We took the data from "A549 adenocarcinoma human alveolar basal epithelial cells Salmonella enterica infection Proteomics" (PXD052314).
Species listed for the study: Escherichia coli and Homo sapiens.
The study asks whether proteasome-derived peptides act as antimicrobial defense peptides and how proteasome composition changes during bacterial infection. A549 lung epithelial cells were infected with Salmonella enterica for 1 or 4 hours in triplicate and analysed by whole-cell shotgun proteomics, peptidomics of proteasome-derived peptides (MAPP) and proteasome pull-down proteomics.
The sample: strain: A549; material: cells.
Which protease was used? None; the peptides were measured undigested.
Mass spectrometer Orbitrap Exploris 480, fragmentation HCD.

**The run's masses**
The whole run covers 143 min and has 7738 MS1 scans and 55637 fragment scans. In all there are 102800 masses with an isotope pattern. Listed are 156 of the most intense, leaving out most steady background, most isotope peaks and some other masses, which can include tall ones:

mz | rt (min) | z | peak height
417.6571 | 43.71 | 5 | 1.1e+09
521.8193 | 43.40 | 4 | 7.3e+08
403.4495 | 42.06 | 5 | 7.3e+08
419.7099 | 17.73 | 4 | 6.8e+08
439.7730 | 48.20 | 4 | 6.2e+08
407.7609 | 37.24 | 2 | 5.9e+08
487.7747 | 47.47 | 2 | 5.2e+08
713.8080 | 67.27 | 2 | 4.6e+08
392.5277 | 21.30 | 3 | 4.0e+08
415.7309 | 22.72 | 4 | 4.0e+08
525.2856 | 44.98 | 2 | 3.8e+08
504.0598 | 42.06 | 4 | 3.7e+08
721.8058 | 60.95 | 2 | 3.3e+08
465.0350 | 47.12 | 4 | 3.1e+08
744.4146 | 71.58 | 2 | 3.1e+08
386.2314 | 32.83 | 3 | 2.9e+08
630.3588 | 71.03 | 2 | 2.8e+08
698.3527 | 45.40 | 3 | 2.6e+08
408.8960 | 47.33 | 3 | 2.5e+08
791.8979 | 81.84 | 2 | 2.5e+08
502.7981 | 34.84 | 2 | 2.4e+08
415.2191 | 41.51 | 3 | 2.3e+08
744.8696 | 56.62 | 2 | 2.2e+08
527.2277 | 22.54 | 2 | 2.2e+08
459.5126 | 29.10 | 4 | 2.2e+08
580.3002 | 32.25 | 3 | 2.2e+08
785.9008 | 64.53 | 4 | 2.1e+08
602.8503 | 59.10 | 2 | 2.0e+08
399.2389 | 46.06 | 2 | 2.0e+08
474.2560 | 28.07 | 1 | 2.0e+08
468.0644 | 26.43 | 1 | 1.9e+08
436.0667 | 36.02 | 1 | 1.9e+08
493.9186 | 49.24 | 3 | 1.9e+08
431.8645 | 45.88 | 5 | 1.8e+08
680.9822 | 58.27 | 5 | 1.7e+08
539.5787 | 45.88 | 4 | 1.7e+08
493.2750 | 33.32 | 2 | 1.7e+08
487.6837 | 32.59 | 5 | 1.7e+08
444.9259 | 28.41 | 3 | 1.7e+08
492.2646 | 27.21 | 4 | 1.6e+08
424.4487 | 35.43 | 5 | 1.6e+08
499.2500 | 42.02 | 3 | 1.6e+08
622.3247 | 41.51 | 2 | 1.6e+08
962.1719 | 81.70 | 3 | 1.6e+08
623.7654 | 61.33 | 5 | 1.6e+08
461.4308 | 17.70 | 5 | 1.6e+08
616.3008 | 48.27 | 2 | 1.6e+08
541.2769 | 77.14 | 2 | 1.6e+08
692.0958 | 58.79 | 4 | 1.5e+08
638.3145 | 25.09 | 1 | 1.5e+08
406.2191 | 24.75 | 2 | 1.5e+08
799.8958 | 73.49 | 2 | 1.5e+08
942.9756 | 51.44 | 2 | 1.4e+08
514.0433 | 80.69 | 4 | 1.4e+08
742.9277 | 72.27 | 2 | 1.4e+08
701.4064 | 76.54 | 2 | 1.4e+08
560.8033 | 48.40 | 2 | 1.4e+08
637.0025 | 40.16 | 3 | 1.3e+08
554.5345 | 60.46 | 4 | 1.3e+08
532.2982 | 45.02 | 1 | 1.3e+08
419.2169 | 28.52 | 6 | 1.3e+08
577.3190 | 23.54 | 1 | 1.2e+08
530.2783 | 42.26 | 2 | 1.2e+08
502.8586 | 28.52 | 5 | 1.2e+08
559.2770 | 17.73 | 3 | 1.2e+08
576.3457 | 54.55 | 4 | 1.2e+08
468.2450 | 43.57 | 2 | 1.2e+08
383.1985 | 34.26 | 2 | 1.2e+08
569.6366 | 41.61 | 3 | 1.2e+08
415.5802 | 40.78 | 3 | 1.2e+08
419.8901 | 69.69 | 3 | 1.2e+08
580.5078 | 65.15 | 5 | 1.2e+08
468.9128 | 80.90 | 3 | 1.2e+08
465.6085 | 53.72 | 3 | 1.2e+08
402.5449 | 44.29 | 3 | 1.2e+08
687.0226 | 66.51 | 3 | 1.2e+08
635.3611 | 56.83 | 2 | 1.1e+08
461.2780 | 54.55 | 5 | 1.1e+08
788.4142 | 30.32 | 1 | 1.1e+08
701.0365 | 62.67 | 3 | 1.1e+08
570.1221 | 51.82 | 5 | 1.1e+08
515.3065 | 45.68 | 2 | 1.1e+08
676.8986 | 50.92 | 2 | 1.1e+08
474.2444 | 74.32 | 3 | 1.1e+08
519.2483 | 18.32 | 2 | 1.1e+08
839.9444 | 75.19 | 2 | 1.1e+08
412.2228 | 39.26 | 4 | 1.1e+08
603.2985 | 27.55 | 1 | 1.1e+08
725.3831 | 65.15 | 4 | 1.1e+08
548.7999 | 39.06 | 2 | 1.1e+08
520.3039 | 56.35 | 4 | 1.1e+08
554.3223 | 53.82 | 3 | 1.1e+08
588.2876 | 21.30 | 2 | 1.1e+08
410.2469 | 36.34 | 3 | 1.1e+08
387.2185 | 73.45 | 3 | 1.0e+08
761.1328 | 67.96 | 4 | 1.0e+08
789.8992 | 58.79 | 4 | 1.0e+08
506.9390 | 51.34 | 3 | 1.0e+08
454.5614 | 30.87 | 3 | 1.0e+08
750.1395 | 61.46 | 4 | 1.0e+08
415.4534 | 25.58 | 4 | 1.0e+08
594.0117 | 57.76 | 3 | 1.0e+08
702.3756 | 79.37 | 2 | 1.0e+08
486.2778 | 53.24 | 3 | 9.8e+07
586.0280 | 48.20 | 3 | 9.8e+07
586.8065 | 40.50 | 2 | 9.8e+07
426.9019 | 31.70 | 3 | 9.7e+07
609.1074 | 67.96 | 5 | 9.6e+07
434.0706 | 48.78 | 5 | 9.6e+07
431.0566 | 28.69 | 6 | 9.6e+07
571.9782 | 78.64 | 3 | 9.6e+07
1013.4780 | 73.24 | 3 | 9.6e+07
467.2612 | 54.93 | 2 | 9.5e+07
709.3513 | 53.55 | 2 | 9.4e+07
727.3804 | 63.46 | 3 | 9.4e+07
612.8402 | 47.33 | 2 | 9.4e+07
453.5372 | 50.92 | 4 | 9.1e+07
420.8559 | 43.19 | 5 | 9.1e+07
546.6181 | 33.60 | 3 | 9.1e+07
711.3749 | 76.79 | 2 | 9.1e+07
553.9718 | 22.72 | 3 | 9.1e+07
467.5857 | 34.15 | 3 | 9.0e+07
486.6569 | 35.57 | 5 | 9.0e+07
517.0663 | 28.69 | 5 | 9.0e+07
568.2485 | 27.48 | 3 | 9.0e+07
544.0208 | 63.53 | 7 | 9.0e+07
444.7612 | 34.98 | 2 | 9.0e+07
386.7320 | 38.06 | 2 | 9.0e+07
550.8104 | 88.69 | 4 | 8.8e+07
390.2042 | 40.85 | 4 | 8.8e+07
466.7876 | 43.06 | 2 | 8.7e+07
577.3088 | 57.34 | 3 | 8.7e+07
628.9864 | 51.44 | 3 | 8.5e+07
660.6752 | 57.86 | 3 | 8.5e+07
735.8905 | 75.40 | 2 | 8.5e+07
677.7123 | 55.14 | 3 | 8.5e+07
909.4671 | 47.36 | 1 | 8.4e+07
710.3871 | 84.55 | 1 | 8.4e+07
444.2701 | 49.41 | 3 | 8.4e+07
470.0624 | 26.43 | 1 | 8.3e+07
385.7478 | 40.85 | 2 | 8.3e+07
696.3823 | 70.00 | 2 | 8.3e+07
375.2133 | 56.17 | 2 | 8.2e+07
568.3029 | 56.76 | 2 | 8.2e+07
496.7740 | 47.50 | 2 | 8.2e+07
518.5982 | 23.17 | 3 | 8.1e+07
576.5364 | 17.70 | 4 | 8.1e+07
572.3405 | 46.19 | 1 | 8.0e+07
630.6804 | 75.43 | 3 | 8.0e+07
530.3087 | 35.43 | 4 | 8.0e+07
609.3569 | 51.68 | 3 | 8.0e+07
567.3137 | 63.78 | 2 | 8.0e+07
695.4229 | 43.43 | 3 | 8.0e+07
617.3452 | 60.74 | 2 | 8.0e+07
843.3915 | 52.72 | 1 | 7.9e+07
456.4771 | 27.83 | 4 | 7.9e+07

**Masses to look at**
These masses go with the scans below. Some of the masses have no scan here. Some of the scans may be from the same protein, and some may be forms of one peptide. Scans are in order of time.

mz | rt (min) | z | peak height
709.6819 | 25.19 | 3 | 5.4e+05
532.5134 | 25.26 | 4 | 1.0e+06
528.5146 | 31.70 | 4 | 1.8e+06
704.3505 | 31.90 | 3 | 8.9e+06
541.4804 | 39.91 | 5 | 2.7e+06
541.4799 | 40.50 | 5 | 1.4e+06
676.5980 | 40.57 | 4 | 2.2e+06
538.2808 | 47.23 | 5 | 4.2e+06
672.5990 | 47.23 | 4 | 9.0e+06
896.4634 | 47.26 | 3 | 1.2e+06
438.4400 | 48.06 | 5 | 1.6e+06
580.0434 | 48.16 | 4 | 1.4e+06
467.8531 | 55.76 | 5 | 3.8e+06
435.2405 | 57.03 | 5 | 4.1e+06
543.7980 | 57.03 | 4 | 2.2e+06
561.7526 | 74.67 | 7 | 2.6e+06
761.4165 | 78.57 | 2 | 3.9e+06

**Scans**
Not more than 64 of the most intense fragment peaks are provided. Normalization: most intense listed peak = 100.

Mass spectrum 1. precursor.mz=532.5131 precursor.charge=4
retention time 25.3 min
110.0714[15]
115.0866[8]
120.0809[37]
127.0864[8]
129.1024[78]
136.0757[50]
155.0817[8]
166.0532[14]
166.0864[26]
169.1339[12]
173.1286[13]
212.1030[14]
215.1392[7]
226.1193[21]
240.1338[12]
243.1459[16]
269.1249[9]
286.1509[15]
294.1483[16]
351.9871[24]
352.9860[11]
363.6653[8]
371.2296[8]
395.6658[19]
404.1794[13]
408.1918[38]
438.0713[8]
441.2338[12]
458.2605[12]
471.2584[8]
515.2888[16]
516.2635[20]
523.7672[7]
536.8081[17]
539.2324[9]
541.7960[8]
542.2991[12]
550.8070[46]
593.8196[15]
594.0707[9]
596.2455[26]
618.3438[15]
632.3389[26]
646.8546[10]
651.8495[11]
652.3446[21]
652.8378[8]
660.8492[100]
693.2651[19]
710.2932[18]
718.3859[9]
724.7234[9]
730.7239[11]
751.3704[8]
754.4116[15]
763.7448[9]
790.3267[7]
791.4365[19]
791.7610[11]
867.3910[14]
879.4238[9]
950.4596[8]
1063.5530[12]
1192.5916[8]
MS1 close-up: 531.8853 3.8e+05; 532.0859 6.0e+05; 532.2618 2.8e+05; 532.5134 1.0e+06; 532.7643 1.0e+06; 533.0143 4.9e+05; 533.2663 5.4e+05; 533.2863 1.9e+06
Leading candidate: KELAQTTRTAYGPNGMNKM(+15.99)
Confidence: very high, 99%
Peak annotations: 127.0864: int. GP-CO | 136.0757: imm. Y | 155.0817: int. GP | 166.0532: y1 | 212.1030: int. PN | 240.1338: b2-H2O | 243.1459: int. NK | 269.1249: int. GPN | 294.1483: y2 | 371.2296: b3 | 395.6658: y7-NH3++ | 404.1794: y7++ | 408.1918: y3 | 515.2888: b9++ | 539.2324: y4 | 541.7960: b10-H2O++ | 542.2991: b10-NH3++ | 550.8070: b10++ | 632.3389: b11++ | 651.8495: b12-H2O++ | 660.8492: b12++ | 693.2651: y6-NH3 | 710.2932: y6 | 754.4116: b7-H2O | 790.3267: y7-NH3

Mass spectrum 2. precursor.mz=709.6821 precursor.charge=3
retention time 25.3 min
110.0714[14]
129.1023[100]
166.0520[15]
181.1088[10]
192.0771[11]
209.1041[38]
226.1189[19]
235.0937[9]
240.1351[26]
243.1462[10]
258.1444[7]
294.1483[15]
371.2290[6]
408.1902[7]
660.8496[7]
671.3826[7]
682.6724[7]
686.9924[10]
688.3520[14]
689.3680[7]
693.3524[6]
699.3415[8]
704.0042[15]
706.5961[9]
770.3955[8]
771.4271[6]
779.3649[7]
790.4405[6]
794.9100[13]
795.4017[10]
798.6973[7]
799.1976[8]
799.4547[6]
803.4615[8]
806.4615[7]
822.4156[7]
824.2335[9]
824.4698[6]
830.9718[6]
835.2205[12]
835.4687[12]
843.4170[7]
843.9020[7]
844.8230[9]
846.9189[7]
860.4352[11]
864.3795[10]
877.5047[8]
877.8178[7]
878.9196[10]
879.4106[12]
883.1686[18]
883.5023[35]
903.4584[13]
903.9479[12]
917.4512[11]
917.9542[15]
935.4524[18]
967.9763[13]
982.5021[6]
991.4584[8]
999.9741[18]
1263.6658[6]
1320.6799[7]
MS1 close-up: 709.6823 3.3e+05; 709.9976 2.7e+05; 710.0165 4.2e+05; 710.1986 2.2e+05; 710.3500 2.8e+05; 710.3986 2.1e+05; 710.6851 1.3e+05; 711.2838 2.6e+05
Same neutral mass as scan 1, in a different charge state and at about the same time. Recurring here: that scan's b3, b12++, y1, y2 and y3.
Leading candidate: KELAQTTRTAYGPNGMNKM(+15.99)
Confidence: very high, 99%
Peak annotations: 166.0520: y1 | 240.1351: b2-H2O | 258.1444: b2 | 294.1483: y2 | 371.2290: b3 | 408.1902: y3 | 660.8496: b12++ | 671.3826: b6 | 688.3520: precursor-CH4SO+++ | 704.0042: precursor-NH3+++ | 779.3649: y14++ | 794.9100: b15++ | 860.4352: b16++ | 864.3795: y8 | 878.9196: y16++ | 903.4584: y17-CH4SO++ | 917.4512: b17++ | 917.9542: b17++ isotope | 935.4524: y17++ | 967.9763: y18-CH4SO++ | 991.4584: y18-NH3++ | 999.9741: y18++ | 1263.6658: b11 | 1320.6799: b12

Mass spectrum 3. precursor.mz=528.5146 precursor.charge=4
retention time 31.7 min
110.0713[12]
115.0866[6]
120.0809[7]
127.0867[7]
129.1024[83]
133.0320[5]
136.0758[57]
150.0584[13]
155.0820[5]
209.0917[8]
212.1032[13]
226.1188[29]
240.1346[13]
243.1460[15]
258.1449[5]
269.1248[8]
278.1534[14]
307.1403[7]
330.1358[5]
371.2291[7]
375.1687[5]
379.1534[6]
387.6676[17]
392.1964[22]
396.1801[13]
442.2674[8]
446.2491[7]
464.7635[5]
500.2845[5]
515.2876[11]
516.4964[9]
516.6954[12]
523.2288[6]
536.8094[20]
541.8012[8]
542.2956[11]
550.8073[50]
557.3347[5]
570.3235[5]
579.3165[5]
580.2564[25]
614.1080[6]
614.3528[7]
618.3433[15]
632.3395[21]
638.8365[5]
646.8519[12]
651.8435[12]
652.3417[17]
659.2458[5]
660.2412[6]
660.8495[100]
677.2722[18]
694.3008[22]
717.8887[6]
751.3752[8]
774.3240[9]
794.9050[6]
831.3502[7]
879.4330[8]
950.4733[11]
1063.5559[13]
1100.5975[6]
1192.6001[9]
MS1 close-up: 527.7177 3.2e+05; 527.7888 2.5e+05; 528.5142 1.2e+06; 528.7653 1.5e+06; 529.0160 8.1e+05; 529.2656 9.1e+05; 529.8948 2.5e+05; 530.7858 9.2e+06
Compared with scan 1, this peptide measures about 15.99 Da lighter. Shared peaks include scan 1's b3, b9++, b10++, b11++ and b12++. Moved by the same mass, divided by the ion's charge: scan 1's y1 to 150.0584, y2 to 278.1534, y3 to 392.1964, y6 to 694.3008, y7++ to 396.1801.
Leading candidate: KELAQTTRTAYGPNGMNKM
Confidence: very high, 99%
Peak annotations: 127.0867: int. GP-CO | 136.0758: imm. Y | 150.0584: y1 | 155.0820: int. GP | 212.1032: int. PN | 240.1346: b2-H2O | 243.1460: int. NK | 258.1449: b2 | 269.1248: int. GPN | 278.1534: y2 | 371.2291: b3 | 375.1687: y3-NH3 | 387.6676: y7-NH3++ | 392.1964: y3 | 396.1801: y7++ | 442.2674: b4 | 464.7635: b8++ | 515.2876: b9++ | 541.8012: b10-H2O++ | 542.2956: b10-NH3++ | 550.8073: b10++ | 570.3235: b5 | 580.2564: y5 | 632.3395: b11++ | 651.8435: b12-H2O++ | 652.3417: b12-NH3++ | 660.8495: b12++ | 677.2722: y6-NH3 | 694.3008: y6 | 774.3240: y7-NH3 | 794.9050: b15++ | 831.3502: y8-NH3 | 1100.5975: b10

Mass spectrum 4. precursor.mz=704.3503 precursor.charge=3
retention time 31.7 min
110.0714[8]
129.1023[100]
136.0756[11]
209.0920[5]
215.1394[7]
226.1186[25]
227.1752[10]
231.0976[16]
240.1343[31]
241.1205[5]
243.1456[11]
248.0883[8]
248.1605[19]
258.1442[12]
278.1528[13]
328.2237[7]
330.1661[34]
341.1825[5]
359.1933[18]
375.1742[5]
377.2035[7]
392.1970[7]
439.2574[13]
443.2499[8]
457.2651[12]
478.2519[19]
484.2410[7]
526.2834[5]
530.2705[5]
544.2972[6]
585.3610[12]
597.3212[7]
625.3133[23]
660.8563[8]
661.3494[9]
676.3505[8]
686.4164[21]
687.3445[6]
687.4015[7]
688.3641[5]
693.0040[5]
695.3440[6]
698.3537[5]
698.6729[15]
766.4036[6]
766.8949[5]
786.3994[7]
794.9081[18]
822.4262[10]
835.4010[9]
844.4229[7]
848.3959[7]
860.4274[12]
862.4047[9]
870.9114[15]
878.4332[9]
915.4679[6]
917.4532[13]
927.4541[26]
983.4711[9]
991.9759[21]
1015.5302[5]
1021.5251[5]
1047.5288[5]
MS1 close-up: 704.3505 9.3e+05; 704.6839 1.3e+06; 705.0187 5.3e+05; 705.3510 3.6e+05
The same neutral mass as scan 3, in a different charge state and at about the same time. Recurring here: scan 3's b2, b12++, b15++, y2 and y3.
Leading candidate: KELAQTTRTAYGPNGMNKM
Confidence: very high, 99%
Peak annotations: 136.0756: imm. Y | 240.1343: b2-H2O | 241.1205: b2-NH3 | 258.1442: b2 | 278.1528: y2 | 375.1742: y3-NH3 | 392.1970: y3 | 660.8563: b12++ | 698.3537: precursor-H2O+++ | 698.6729: precursor-NH3+++ | 766.4036: b14++ | 786.3994: b15-NH3++ | 794.9081: b15++ | 835.4010: y15++ | 860.4274: b16++ | 862.4047: y16-NH3++ | 870.9114: y16++ | 917.4532: b17++ | 927.4541: y17++ | 983.4711: y18-NH3++ | 991.9759: y18++

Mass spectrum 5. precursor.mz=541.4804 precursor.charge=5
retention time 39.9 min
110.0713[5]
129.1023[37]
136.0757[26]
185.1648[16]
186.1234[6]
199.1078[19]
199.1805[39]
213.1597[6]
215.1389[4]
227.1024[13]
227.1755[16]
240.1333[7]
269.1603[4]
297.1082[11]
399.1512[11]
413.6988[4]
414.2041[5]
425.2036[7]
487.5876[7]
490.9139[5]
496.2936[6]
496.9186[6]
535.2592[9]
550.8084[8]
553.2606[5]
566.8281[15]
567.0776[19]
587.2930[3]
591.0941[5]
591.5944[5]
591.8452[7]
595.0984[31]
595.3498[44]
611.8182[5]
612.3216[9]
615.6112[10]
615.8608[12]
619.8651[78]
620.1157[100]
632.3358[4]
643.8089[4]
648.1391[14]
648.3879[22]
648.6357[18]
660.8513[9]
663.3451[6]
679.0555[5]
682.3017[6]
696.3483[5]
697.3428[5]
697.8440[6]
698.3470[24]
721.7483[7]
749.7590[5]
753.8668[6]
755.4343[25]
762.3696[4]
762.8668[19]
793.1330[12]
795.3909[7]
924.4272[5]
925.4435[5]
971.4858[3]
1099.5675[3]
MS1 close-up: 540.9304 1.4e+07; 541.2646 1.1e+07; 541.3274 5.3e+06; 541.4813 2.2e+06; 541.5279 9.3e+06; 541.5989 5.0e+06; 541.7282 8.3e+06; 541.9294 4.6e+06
Relative to scan 1, this peptide measures about 576.34 Da heavier. Shared peaks include scan 1's b10++, b11++ and b12++.
Leading candidate: KELAQTTRTAYGPNGM(+15.99)NKMVINHL
Confidence: moderate, 80%
Could also be: KELAQTTRTAYGPNGMNKM(+15.99)VINHL (very low, 10%)
Peak annotations under the best match: 110.0713: imm. H | 136.0757: imm. Y | 240.1333: b2-H2O | 269.1603: y2 | 496.2936: y4 | 535.2592: y14+++ | 550.8084: b10++ | 595.3498: y5 | 611.8182: y11-CH4SO++ | 632.3358: b11++ | 643.8089: y11++ | 660.8513: b12++ | 925.4435: b17++
Likely co-fragmented peptide: PEGDLGKEIEQKYD, charge 3, m/z 540.93; its peaks: 227.1024: b2 | 297.1082: y2 | 399.1512: b4 | 425.2036: y3 | 553.2606: y4 | 682.3017: y5 | 795.3909: y6 | 924.4272: y7

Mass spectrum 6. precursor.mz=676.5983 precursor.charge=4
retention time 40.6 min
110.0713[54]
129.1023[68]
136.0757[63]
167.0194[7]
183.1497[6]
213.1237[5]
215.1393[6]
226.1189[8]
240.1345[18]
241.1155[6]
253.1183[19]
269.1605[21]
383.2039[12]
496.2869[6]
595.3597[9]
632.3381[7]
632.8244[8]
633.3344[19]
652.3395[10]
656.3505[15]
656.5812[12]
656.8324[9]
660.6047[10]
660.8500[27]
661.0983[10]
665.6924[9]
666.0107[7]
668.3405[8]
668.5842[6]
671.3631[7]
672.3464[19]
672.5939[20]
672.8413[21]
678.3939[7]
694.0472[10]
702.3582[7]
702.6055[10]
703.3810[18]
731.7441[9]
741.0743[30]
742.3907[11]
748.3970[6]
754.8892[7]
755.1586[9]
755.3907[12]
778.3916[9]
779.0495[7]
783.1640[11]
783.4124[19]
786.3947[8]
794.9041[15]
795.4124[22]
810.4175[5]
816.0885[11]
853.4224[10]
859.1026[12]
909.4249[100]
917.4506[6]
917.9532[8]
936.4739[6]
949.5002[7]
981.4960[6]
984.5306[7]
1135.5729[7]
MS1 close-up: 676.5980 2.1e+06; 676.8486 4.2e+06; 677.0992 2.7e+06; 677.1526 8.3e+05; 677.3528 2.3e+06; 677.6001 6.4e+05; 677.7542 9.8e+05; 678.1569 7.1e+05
Against scan 2, the neutral mass is about 576.34 Da heavier. Recurring here: scan 2's b12++, b15++ and b17++. Moved by the same mass: that scan's y1 to 742.3907 (y6 here), y3 to 984.5306 (y8 here).
Leading candidate: KELAQTTRTAYGPNGMNKM(+15.99)VINHL
Confidence: very high, 99%
Peak annotations: 110.0713: imm. H | 136.0757: imm. Y | 213.1237: b4-NH3++ | 240.1345: b2-H2O | 241.1155: b2-NH3 | 269.1605: y2 | 383.2039: y3 | 496.2869: y4 | 595.3597: y5 | 632.3381: b11++ | 652.3395: b12-NH3++ | 660.8500: b12++ | 672.3464: precursor-NH3++++ | 672.5939: precursor-NH3++++ isotope | 672.8413: precursor-NH3++++ 2nd isotope | 678.3939: y6-CH4SO | 742.3907: y6 | 755.3907: b7-NH3 | 778.3916: y21+++ | 786.3947: b15-NH3++ | 794.9041: b15++ | 795.4124: b15++ isotope | 816.0885: y22+++ | 859.1026: y23+++ | 917.4506: b17++ | 917.9532: b17++ isotope | 981.4960: b18++ | 984.5306: y8

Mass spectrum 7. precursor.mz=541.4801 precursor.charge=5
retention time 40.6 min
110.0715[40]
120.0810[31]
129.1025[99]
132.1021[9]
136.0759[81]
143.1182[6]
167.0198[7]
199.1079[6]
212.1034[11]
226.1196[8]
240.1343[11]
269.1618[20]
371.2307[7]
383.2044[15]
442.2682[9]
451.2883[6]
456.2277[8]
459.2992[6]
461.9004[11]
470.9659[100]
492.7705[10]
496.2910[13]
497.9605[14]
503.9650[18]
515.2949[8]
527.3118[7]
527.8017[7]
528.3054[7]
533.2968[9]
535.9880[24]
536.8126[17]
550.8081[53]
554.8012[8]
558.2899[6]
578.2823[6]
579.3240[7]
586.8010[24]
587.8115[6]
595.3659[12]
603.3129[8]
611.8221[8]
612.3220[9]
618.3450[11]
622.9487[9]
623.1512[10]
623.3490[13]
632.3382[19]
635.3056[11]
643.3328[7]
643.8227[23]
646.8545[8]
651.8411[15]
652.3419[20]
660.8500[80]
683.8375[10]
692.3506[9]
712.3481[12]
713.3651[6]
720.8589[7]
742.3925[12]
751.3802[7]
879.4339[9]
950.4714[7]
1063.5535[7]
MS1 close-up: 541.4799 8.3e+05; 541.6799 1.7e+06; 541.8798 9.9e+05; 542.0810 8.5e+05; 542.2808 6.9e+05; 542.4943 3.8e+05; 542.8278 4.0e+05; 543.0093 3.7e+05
The same neutral mass as scan 6, in a different charge state and at about the same time. Shared peaks include that scan's b11++, b12++, y2, y3, y4 and y6.
Leading candidate: KELAQTTRTAYGPNGMNKM(+15.99)VINHL
Confidence: high, 95%
Peak annotations: 110.0715: imm. H | 132.1021: y1 | 136.0759: imm. Y | 212.1034: int. PN | 240.1343: b2-H2O | 269.1618: y2 | 371.2307: b3 | 383.2044: y3 | 442.2682: b4 | 461.9004: y12+++ | 492.7705: y8++ | 496.2910: y4 | 515.2949: b9++ | 550.8081: b10++ | 554.8012: y10-CH4SO++ | 558.2899: y9++ | 578.2823: y10-NH3++ | 586.8010: y10++ | 611.8221: y11-CH4SO++ | 612.3220: y11-CH4SO++ isotope | 632.3382: b11++ | 635.3056: y11-NH3++ | 643.8227: y11++ | 651.8411: b12-H2O++ | 652.3419: b12-NH3++ | 660.8500: b12++ | 683.8375: y12-NH3++ | 692.3506: y12++ | 712.3481: y13-NH3++ | 720.8589: y13++ | 742.3925: y6 | 879.4339: y16-H2O++

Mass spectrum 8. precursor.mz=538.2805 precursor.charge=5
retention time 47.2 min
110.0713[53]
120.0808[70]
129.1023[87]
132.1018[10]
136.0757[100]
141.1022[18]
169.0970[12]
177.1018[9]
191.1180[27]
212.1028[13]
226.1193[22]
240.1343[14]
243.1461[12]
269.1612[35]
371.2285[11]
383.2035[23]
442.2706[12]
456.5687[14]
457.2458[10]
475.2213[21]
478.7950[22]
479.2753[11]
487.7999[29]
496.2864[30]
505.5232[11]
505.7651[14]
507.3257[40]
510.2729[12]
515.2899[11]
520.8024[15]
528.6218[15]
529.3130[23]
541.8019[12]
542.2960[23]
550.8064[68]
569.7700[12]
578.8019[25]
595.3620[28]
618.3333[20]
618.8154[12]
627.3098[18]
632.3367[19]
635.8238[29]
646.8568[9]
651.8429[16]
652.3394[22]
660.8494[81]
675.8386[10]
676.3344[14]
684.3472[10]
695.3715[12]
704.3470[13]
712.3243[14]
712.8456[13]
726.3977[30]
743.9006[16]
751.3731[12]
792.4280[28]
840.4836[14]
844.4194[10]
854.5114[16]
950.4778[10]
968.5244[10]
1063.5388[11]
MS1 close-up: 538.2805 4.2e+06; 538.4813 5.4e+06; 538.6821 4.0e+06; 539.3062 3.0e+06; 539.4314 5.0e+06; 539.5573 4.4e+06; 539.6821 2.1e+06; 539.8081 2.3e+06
Against scan 6, the neutral mass is about 16.00 Da lighter. Recurring here: scan 6's b11++, b12++, y2, y3, y4 and y5. Shifted by that mass: scan 6's y6 to 726.3977, y8 to 968.5244.
Leading candidate: KELAQTTRTAYGPNGMNKMVINHL
Confidence: very high, 99%
Peak annotations: 110.0713: imm. H | 132.1018: y1 | 136.0757: imm. Y | 212.1028: int. PN | 240.1343: b2-H2O | 243.1461: int. NK | 269.1612: y2 | 371.2285: b3 | 383.2035: y3 | 442.2706: b4 | 456.5687: y12+++ | 496.2864: y4 | 515.2899: b9++ | 541.8019: b10-H2O++ | 542.2960: b10-NH3++ | 550.8064: b10++ | 578.8019: y10++ | 595.3620: y5 | 627.3098: y11-NH3++ | 632.3367: b11++ | 635.8238: y11++ | 651.8429: b12-H2O++ | 652.3394: b12-NH3++ | 660.8494: b12++ | 675.8386: y12-NH3++ | 676.3344: y12-NH3++ isotope | 684.3472: y12++ | 704.3470: y13-NH3++ | 726.3977: y6 | 968.5244: y8

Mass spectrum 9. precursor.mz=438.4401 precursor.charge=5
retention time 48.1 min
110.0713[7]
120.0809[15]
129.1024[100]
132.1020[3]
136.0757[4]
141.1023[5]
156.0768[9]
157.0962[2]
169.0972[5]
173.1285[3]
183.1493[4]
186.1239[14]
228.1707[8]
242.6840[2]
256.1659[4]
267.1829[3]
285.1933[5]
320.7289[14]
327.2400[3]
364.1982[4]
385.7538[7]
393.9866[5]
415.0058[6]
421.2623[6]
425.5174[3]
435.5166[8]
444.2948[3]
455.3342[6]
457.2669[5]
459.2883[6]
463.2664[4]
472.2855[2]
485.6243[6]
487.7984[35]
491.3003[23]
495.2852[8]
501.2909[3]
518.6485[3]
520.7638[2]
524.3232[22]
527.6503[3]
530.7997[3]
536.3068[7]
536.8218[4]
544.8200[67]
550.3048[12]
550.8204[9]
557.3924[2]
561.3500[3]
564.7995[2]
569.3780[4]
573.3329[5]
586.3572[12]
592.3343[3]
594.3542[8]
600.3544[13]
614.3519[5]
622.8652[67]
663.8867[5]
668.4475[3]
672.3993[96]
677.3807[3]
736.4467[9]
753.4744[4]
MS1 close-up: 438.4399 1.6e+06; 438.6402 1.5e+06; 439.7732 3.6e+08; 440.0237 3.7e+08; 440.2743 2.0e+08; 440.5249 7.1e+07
Leading candidate: (+42.01)-ALHVPKAPGFAQM(+15.99)LKEGAKH
Confidence: high, 90%
Peak annotations: 110.0713: imm. H | 120.0809: imm. F | 156.0768: y1 | 364.1982: b3 | 457.2669: b9++ | 463.2664: b4 | 520.7638: y9-NH3++ | 530.7997: b10++ | 564.7995: y10++

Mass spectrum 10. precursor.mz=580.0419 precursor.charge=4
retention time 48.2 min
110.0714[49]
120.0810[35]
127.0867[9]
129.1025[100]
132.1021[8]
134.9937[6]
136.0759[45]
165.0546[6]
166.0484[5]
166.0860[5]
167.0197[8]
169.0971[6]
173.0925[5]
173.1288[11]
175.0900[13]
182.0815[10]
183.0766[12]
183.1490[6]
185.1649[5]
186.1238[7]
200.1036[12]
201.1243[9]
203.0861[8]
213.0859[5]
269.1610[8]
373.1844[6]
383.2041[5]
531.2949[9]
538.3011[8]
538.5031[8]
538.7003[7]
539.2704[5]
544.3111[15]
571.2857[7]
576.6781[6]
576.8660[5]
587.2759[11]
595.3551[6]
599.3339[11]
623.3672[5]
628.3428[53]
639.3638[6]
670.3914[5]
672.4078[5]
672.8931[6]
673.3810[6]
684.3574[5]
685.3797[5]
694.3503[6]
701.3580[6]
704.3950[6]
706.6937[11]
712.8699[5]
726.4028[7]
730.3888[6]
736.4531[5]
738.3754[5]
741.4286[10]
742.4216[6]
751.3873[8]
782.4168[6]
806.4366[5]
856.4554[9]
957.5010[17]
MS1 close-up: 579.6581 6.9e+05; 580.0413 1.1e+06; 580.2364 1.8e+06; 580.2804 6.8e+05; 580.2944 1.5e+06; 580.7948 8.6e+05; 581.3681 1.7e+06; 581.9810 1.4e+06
Against scan 8, the neutral mass is about 370.23 Da lighter. The peaks in common include that scan's y1, y2, y3, y5, y6 and y12++.
Leading candidate: AQTTRTAYGPNGMNKMVINHL
Confidence: high, 90%
Peak annotations: 110.0714: imm. H | 132.1021: y1 | 136.0759: imm. Y | 183.0766: b2-NH3 | 200.1036: b2 | 269.1610: y2 | 383.2041: y3 | 595.3551: y5 | 684.3574: y12++ | 706.6937: y19+++ | 712.8699: y13++ | 726.4028: y6 | 730.3888: b7

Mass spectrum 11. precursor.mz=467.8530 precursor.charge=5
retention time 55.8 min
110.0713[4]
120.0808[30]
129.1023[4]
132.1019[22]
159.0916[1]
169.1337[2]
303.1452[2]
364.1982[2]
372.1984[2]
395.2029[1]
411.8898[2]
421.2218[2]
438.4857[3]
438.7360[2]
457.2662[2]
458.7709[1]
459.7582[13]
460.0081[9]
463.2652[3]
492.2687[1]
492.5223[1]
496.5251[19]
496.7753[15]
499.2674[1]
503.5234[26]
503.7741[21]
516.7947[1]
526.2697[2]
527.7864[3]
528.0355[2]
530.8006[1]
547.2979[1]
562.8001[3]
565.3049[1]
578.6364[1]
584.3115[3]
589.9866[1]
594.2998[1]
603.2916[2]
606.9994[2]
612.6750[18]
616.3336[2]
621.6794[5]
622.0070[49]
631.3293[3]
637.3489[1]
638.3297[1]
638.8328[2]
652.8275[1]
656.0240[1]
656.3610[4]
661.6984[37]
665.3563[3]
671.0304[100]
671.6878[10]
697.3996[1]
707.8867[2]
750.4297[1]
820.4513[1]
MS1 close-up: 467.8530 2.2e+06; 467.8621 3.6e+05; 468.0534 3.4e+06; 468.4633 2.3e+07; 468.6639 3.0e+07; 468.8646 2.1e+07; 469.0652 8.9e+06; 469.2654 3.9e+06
Against scan 9, the neutral mass is about 147.06 Da heavier. The peaks in common include scan 9's b3, b4, b9++ and b10++. Shifted by that mass, divided by the ion's charge: that scan's y1 to 303.1452 (y2 here), y10++ to 638.3297 (y11++ here).
Leading candidate: (+42.01)-ALHVPKAPGFAQM(+15.99)LKEGAKHF
Confidence: high, 90%
Peak annotations: 110.0713: imm. H | 120.0808: imm. F | 303.1452: y2 | 364.1982: b3 | 457.2662: b9++ | 463.2652: b4 | 526.2697: y14+++ | 530.8006: b10++ | 594.2998: y10-NH3++ | 638.3297: y11++ | 638.8328: y11++ isotope

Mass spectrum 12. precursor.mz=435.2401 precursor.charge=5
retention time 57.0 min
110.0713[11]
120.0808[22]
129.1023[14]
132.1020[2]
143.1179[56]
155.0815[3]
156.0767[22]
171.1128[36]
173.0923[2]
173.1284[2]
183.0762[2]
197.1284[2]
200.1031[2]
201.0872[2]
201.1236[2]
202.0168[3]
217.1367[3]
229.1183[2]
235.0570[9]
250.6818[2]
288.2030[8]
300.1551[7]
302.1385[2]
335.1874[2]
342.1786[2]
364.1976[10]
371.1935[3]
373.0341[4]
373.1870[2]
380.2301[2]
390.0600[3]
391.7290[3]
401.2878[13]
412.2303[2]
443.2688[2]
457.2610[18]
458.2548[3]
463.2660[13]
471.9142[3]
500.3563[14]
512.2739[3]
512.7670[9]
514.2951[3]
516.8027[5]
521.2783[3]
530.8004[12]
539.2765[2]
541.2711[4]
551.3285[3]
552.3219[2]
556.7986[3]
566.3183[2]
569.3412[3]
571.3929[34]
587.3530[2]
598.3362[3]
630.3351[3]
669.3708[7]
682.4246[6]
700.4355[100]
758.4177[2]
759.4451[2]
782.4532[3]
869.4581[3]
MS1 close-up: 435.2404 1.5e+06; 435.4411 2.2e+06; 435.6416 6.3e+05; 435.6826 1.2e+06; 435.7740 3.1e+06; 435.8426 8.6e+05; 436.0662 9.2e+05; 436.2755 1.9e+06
Compared with scan 9, this peptide measures about 16.00 Da lighter. The peaks in common include scan 9's b3, b4, b9++, b10++ and y1. Shifted by that mass, divided by the ion's charge: scan 9's y10++ to 556.7986.
Leading candidate: (+42.01)-ALHVPKAPGFAQMLKEGAKH
Confidence: very high, 99%
Peak annotations: 110.0713: imm. H | 120.0808: imm. F | 156.0767: y1 | 335.1874: y6++ | 364.1976: b3 | 373.1870: int. QML | 380.2301: b7++ | 391.7290: y7++ | 412.2303: y4 | 457.2610: b9++ | 463.2660: b4 | 471.9142: y13+++ | 512.2739: y9-H2O++ | 512.7670: y9-NH3++ | 521.2783: y9++ | 530.8004: b10++ | 541.2711: y5 | 556.7986: y10++ | 566.3183: b11++ | 598.3362: int. PKAPGF | 630.3351: y11++ | 669.3708: y6 | 759.4451: b7 | 782.4532: y7

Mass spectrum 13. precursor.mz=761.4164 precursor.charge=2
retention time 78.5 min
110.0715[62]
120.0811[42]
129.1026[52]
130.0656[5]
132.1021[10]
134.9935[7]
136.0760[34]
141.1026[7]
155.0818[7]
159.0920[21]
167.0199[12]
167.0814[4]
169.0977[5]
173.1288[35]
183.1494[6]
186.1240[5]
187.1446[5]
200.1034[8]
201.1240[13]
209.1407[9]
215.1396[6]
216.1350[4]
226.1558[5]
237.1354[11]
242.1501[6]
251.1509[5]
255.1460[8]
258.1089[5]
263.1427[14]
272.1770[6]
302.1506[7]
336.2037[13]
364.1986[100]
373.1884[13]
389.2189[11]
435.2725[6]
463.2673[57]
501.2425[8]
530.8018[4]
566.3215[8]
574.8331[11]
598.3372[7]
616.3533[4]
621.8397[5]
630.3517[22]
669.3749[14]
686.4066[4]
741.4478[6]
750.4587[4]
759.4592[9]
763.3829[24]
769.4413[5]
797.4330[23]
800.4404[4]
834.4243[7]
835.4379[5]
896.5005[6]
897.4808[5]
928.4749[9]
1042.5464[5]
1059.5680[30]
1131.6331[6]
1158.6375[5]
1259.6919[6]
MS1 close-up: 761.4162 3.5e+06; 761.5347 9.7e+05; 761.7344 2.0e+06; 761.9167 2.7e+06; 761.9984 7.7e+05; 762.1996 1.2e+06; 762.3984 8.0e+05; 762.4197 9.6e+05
Against scan 12, the neutral mass is about 650.35 Da lighter. Shared peaks include scan 12's b3, b4, b7, b10++ and b11++. Moved by the same mass: scan 12's y7 to 132.1021 (y1 here).
Leading candidate: (+42.01)-ALHVPKAPGFAQML
Confidence: very high, 99%
Peak annotations: 110.0715: imm. H | 120.0811: imm. F | 132.1021: y1 | 141.1026: int. AP-CO | 155.0818: int. PG | 169.0977: int. AP | 200.1034: int. AQ | 209.1407: int. HV-CO | 226.1558: int. PK | 237.1354: int. HV | 251.1509: int. LH | 263.1427: y2 | 302.1506: int. PGF | 336.2037: a3 | 364.1986: b3 | 373.1884: y3-H2O | 435.2725: a4 | 463.2673: b4 | 530.8018: b10++ | 566.3215: b11++ | 598.3372: int. PKAPGF | 621.8397: b12-NH3++ | 630.3517: b12++ | 741.4478: b7-H2O | 759.4592: b7 | 763.3829: y7 | 834.4243: y8 | 896.5005: b9-NH3 | 1042.5464: y10-NH3 | 1059.5680: y10 | 1131.6331: b11 | 1158.6375: y11 | 1259.6919: b12

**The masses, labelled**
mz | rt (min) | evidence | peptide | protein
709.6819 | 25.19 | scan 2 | KELAQTTRTAYGPNGMNKM(+15.99) | CCT8
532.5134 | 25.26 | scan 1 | KELAQTTRTAYGPNGMNKM(+15.99) | CCT8
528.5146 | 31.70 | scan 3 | KELAQTTRTAYGPNGMNKM | CCT8
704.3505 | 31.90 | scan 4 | KELAQTTRTAYGPNGMNKM | CCT8
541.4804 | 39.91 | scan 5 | KELAQTTRTAYGPNGM(+15.99)NKMVINHL (site uncertain) | CCT8
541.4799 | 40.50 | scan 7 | KELAQTTRTAYGPNGMNKM(+15.99)VINHL | CCT8
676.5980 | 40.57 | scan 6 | KELAQTTRTAYGPNGMNKM(+15.99)VINHL | CCT8
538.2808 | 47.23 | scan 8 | KELAQTTRTAYGPNGMNKMVINHL | CCT8
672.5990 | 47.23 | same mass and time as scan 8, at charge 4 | KELAQTTRTAYGPNGMNKMVINHL | CCT8
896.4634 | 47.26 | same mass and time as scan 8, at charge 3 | KELAQTTRTAYGPNGMNKMVINHL | CCT8
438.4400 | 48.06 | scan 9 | (+42.01)-ALHVPKAPGFAQM(+15.99)LKEGAKH | CCT8
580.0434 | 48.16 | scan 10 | AQTTRTAYGPNGMNKMVINHL | CCT8
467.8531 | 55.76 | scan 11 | (+42.01)-ALHVPKAPGFAQM(+15.99)LKEGAKHF | CCT8
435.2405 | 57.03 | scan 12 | (+42.01)-ALHVPKAPGFAQMLKEGAKH | CCT8
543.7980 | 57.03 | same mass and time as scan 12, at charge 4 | (+42.01)-ALHVPKAPGFAQMLKEGAKH | CCT8
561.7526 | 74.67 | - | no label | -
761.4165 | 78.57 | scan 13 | (+42.01)-ALHVPKAPGFAQML | CCT8

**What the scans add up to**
- Scans 1, 2, 3, 4, 5, 6, 7, 8, 9, 10, 11, 12 and 13: 6 peptides of T-complex protein 1 subunit theta (CCT8, P50990). These scans cover residues 2-22 and 37-60 of its 548 residues.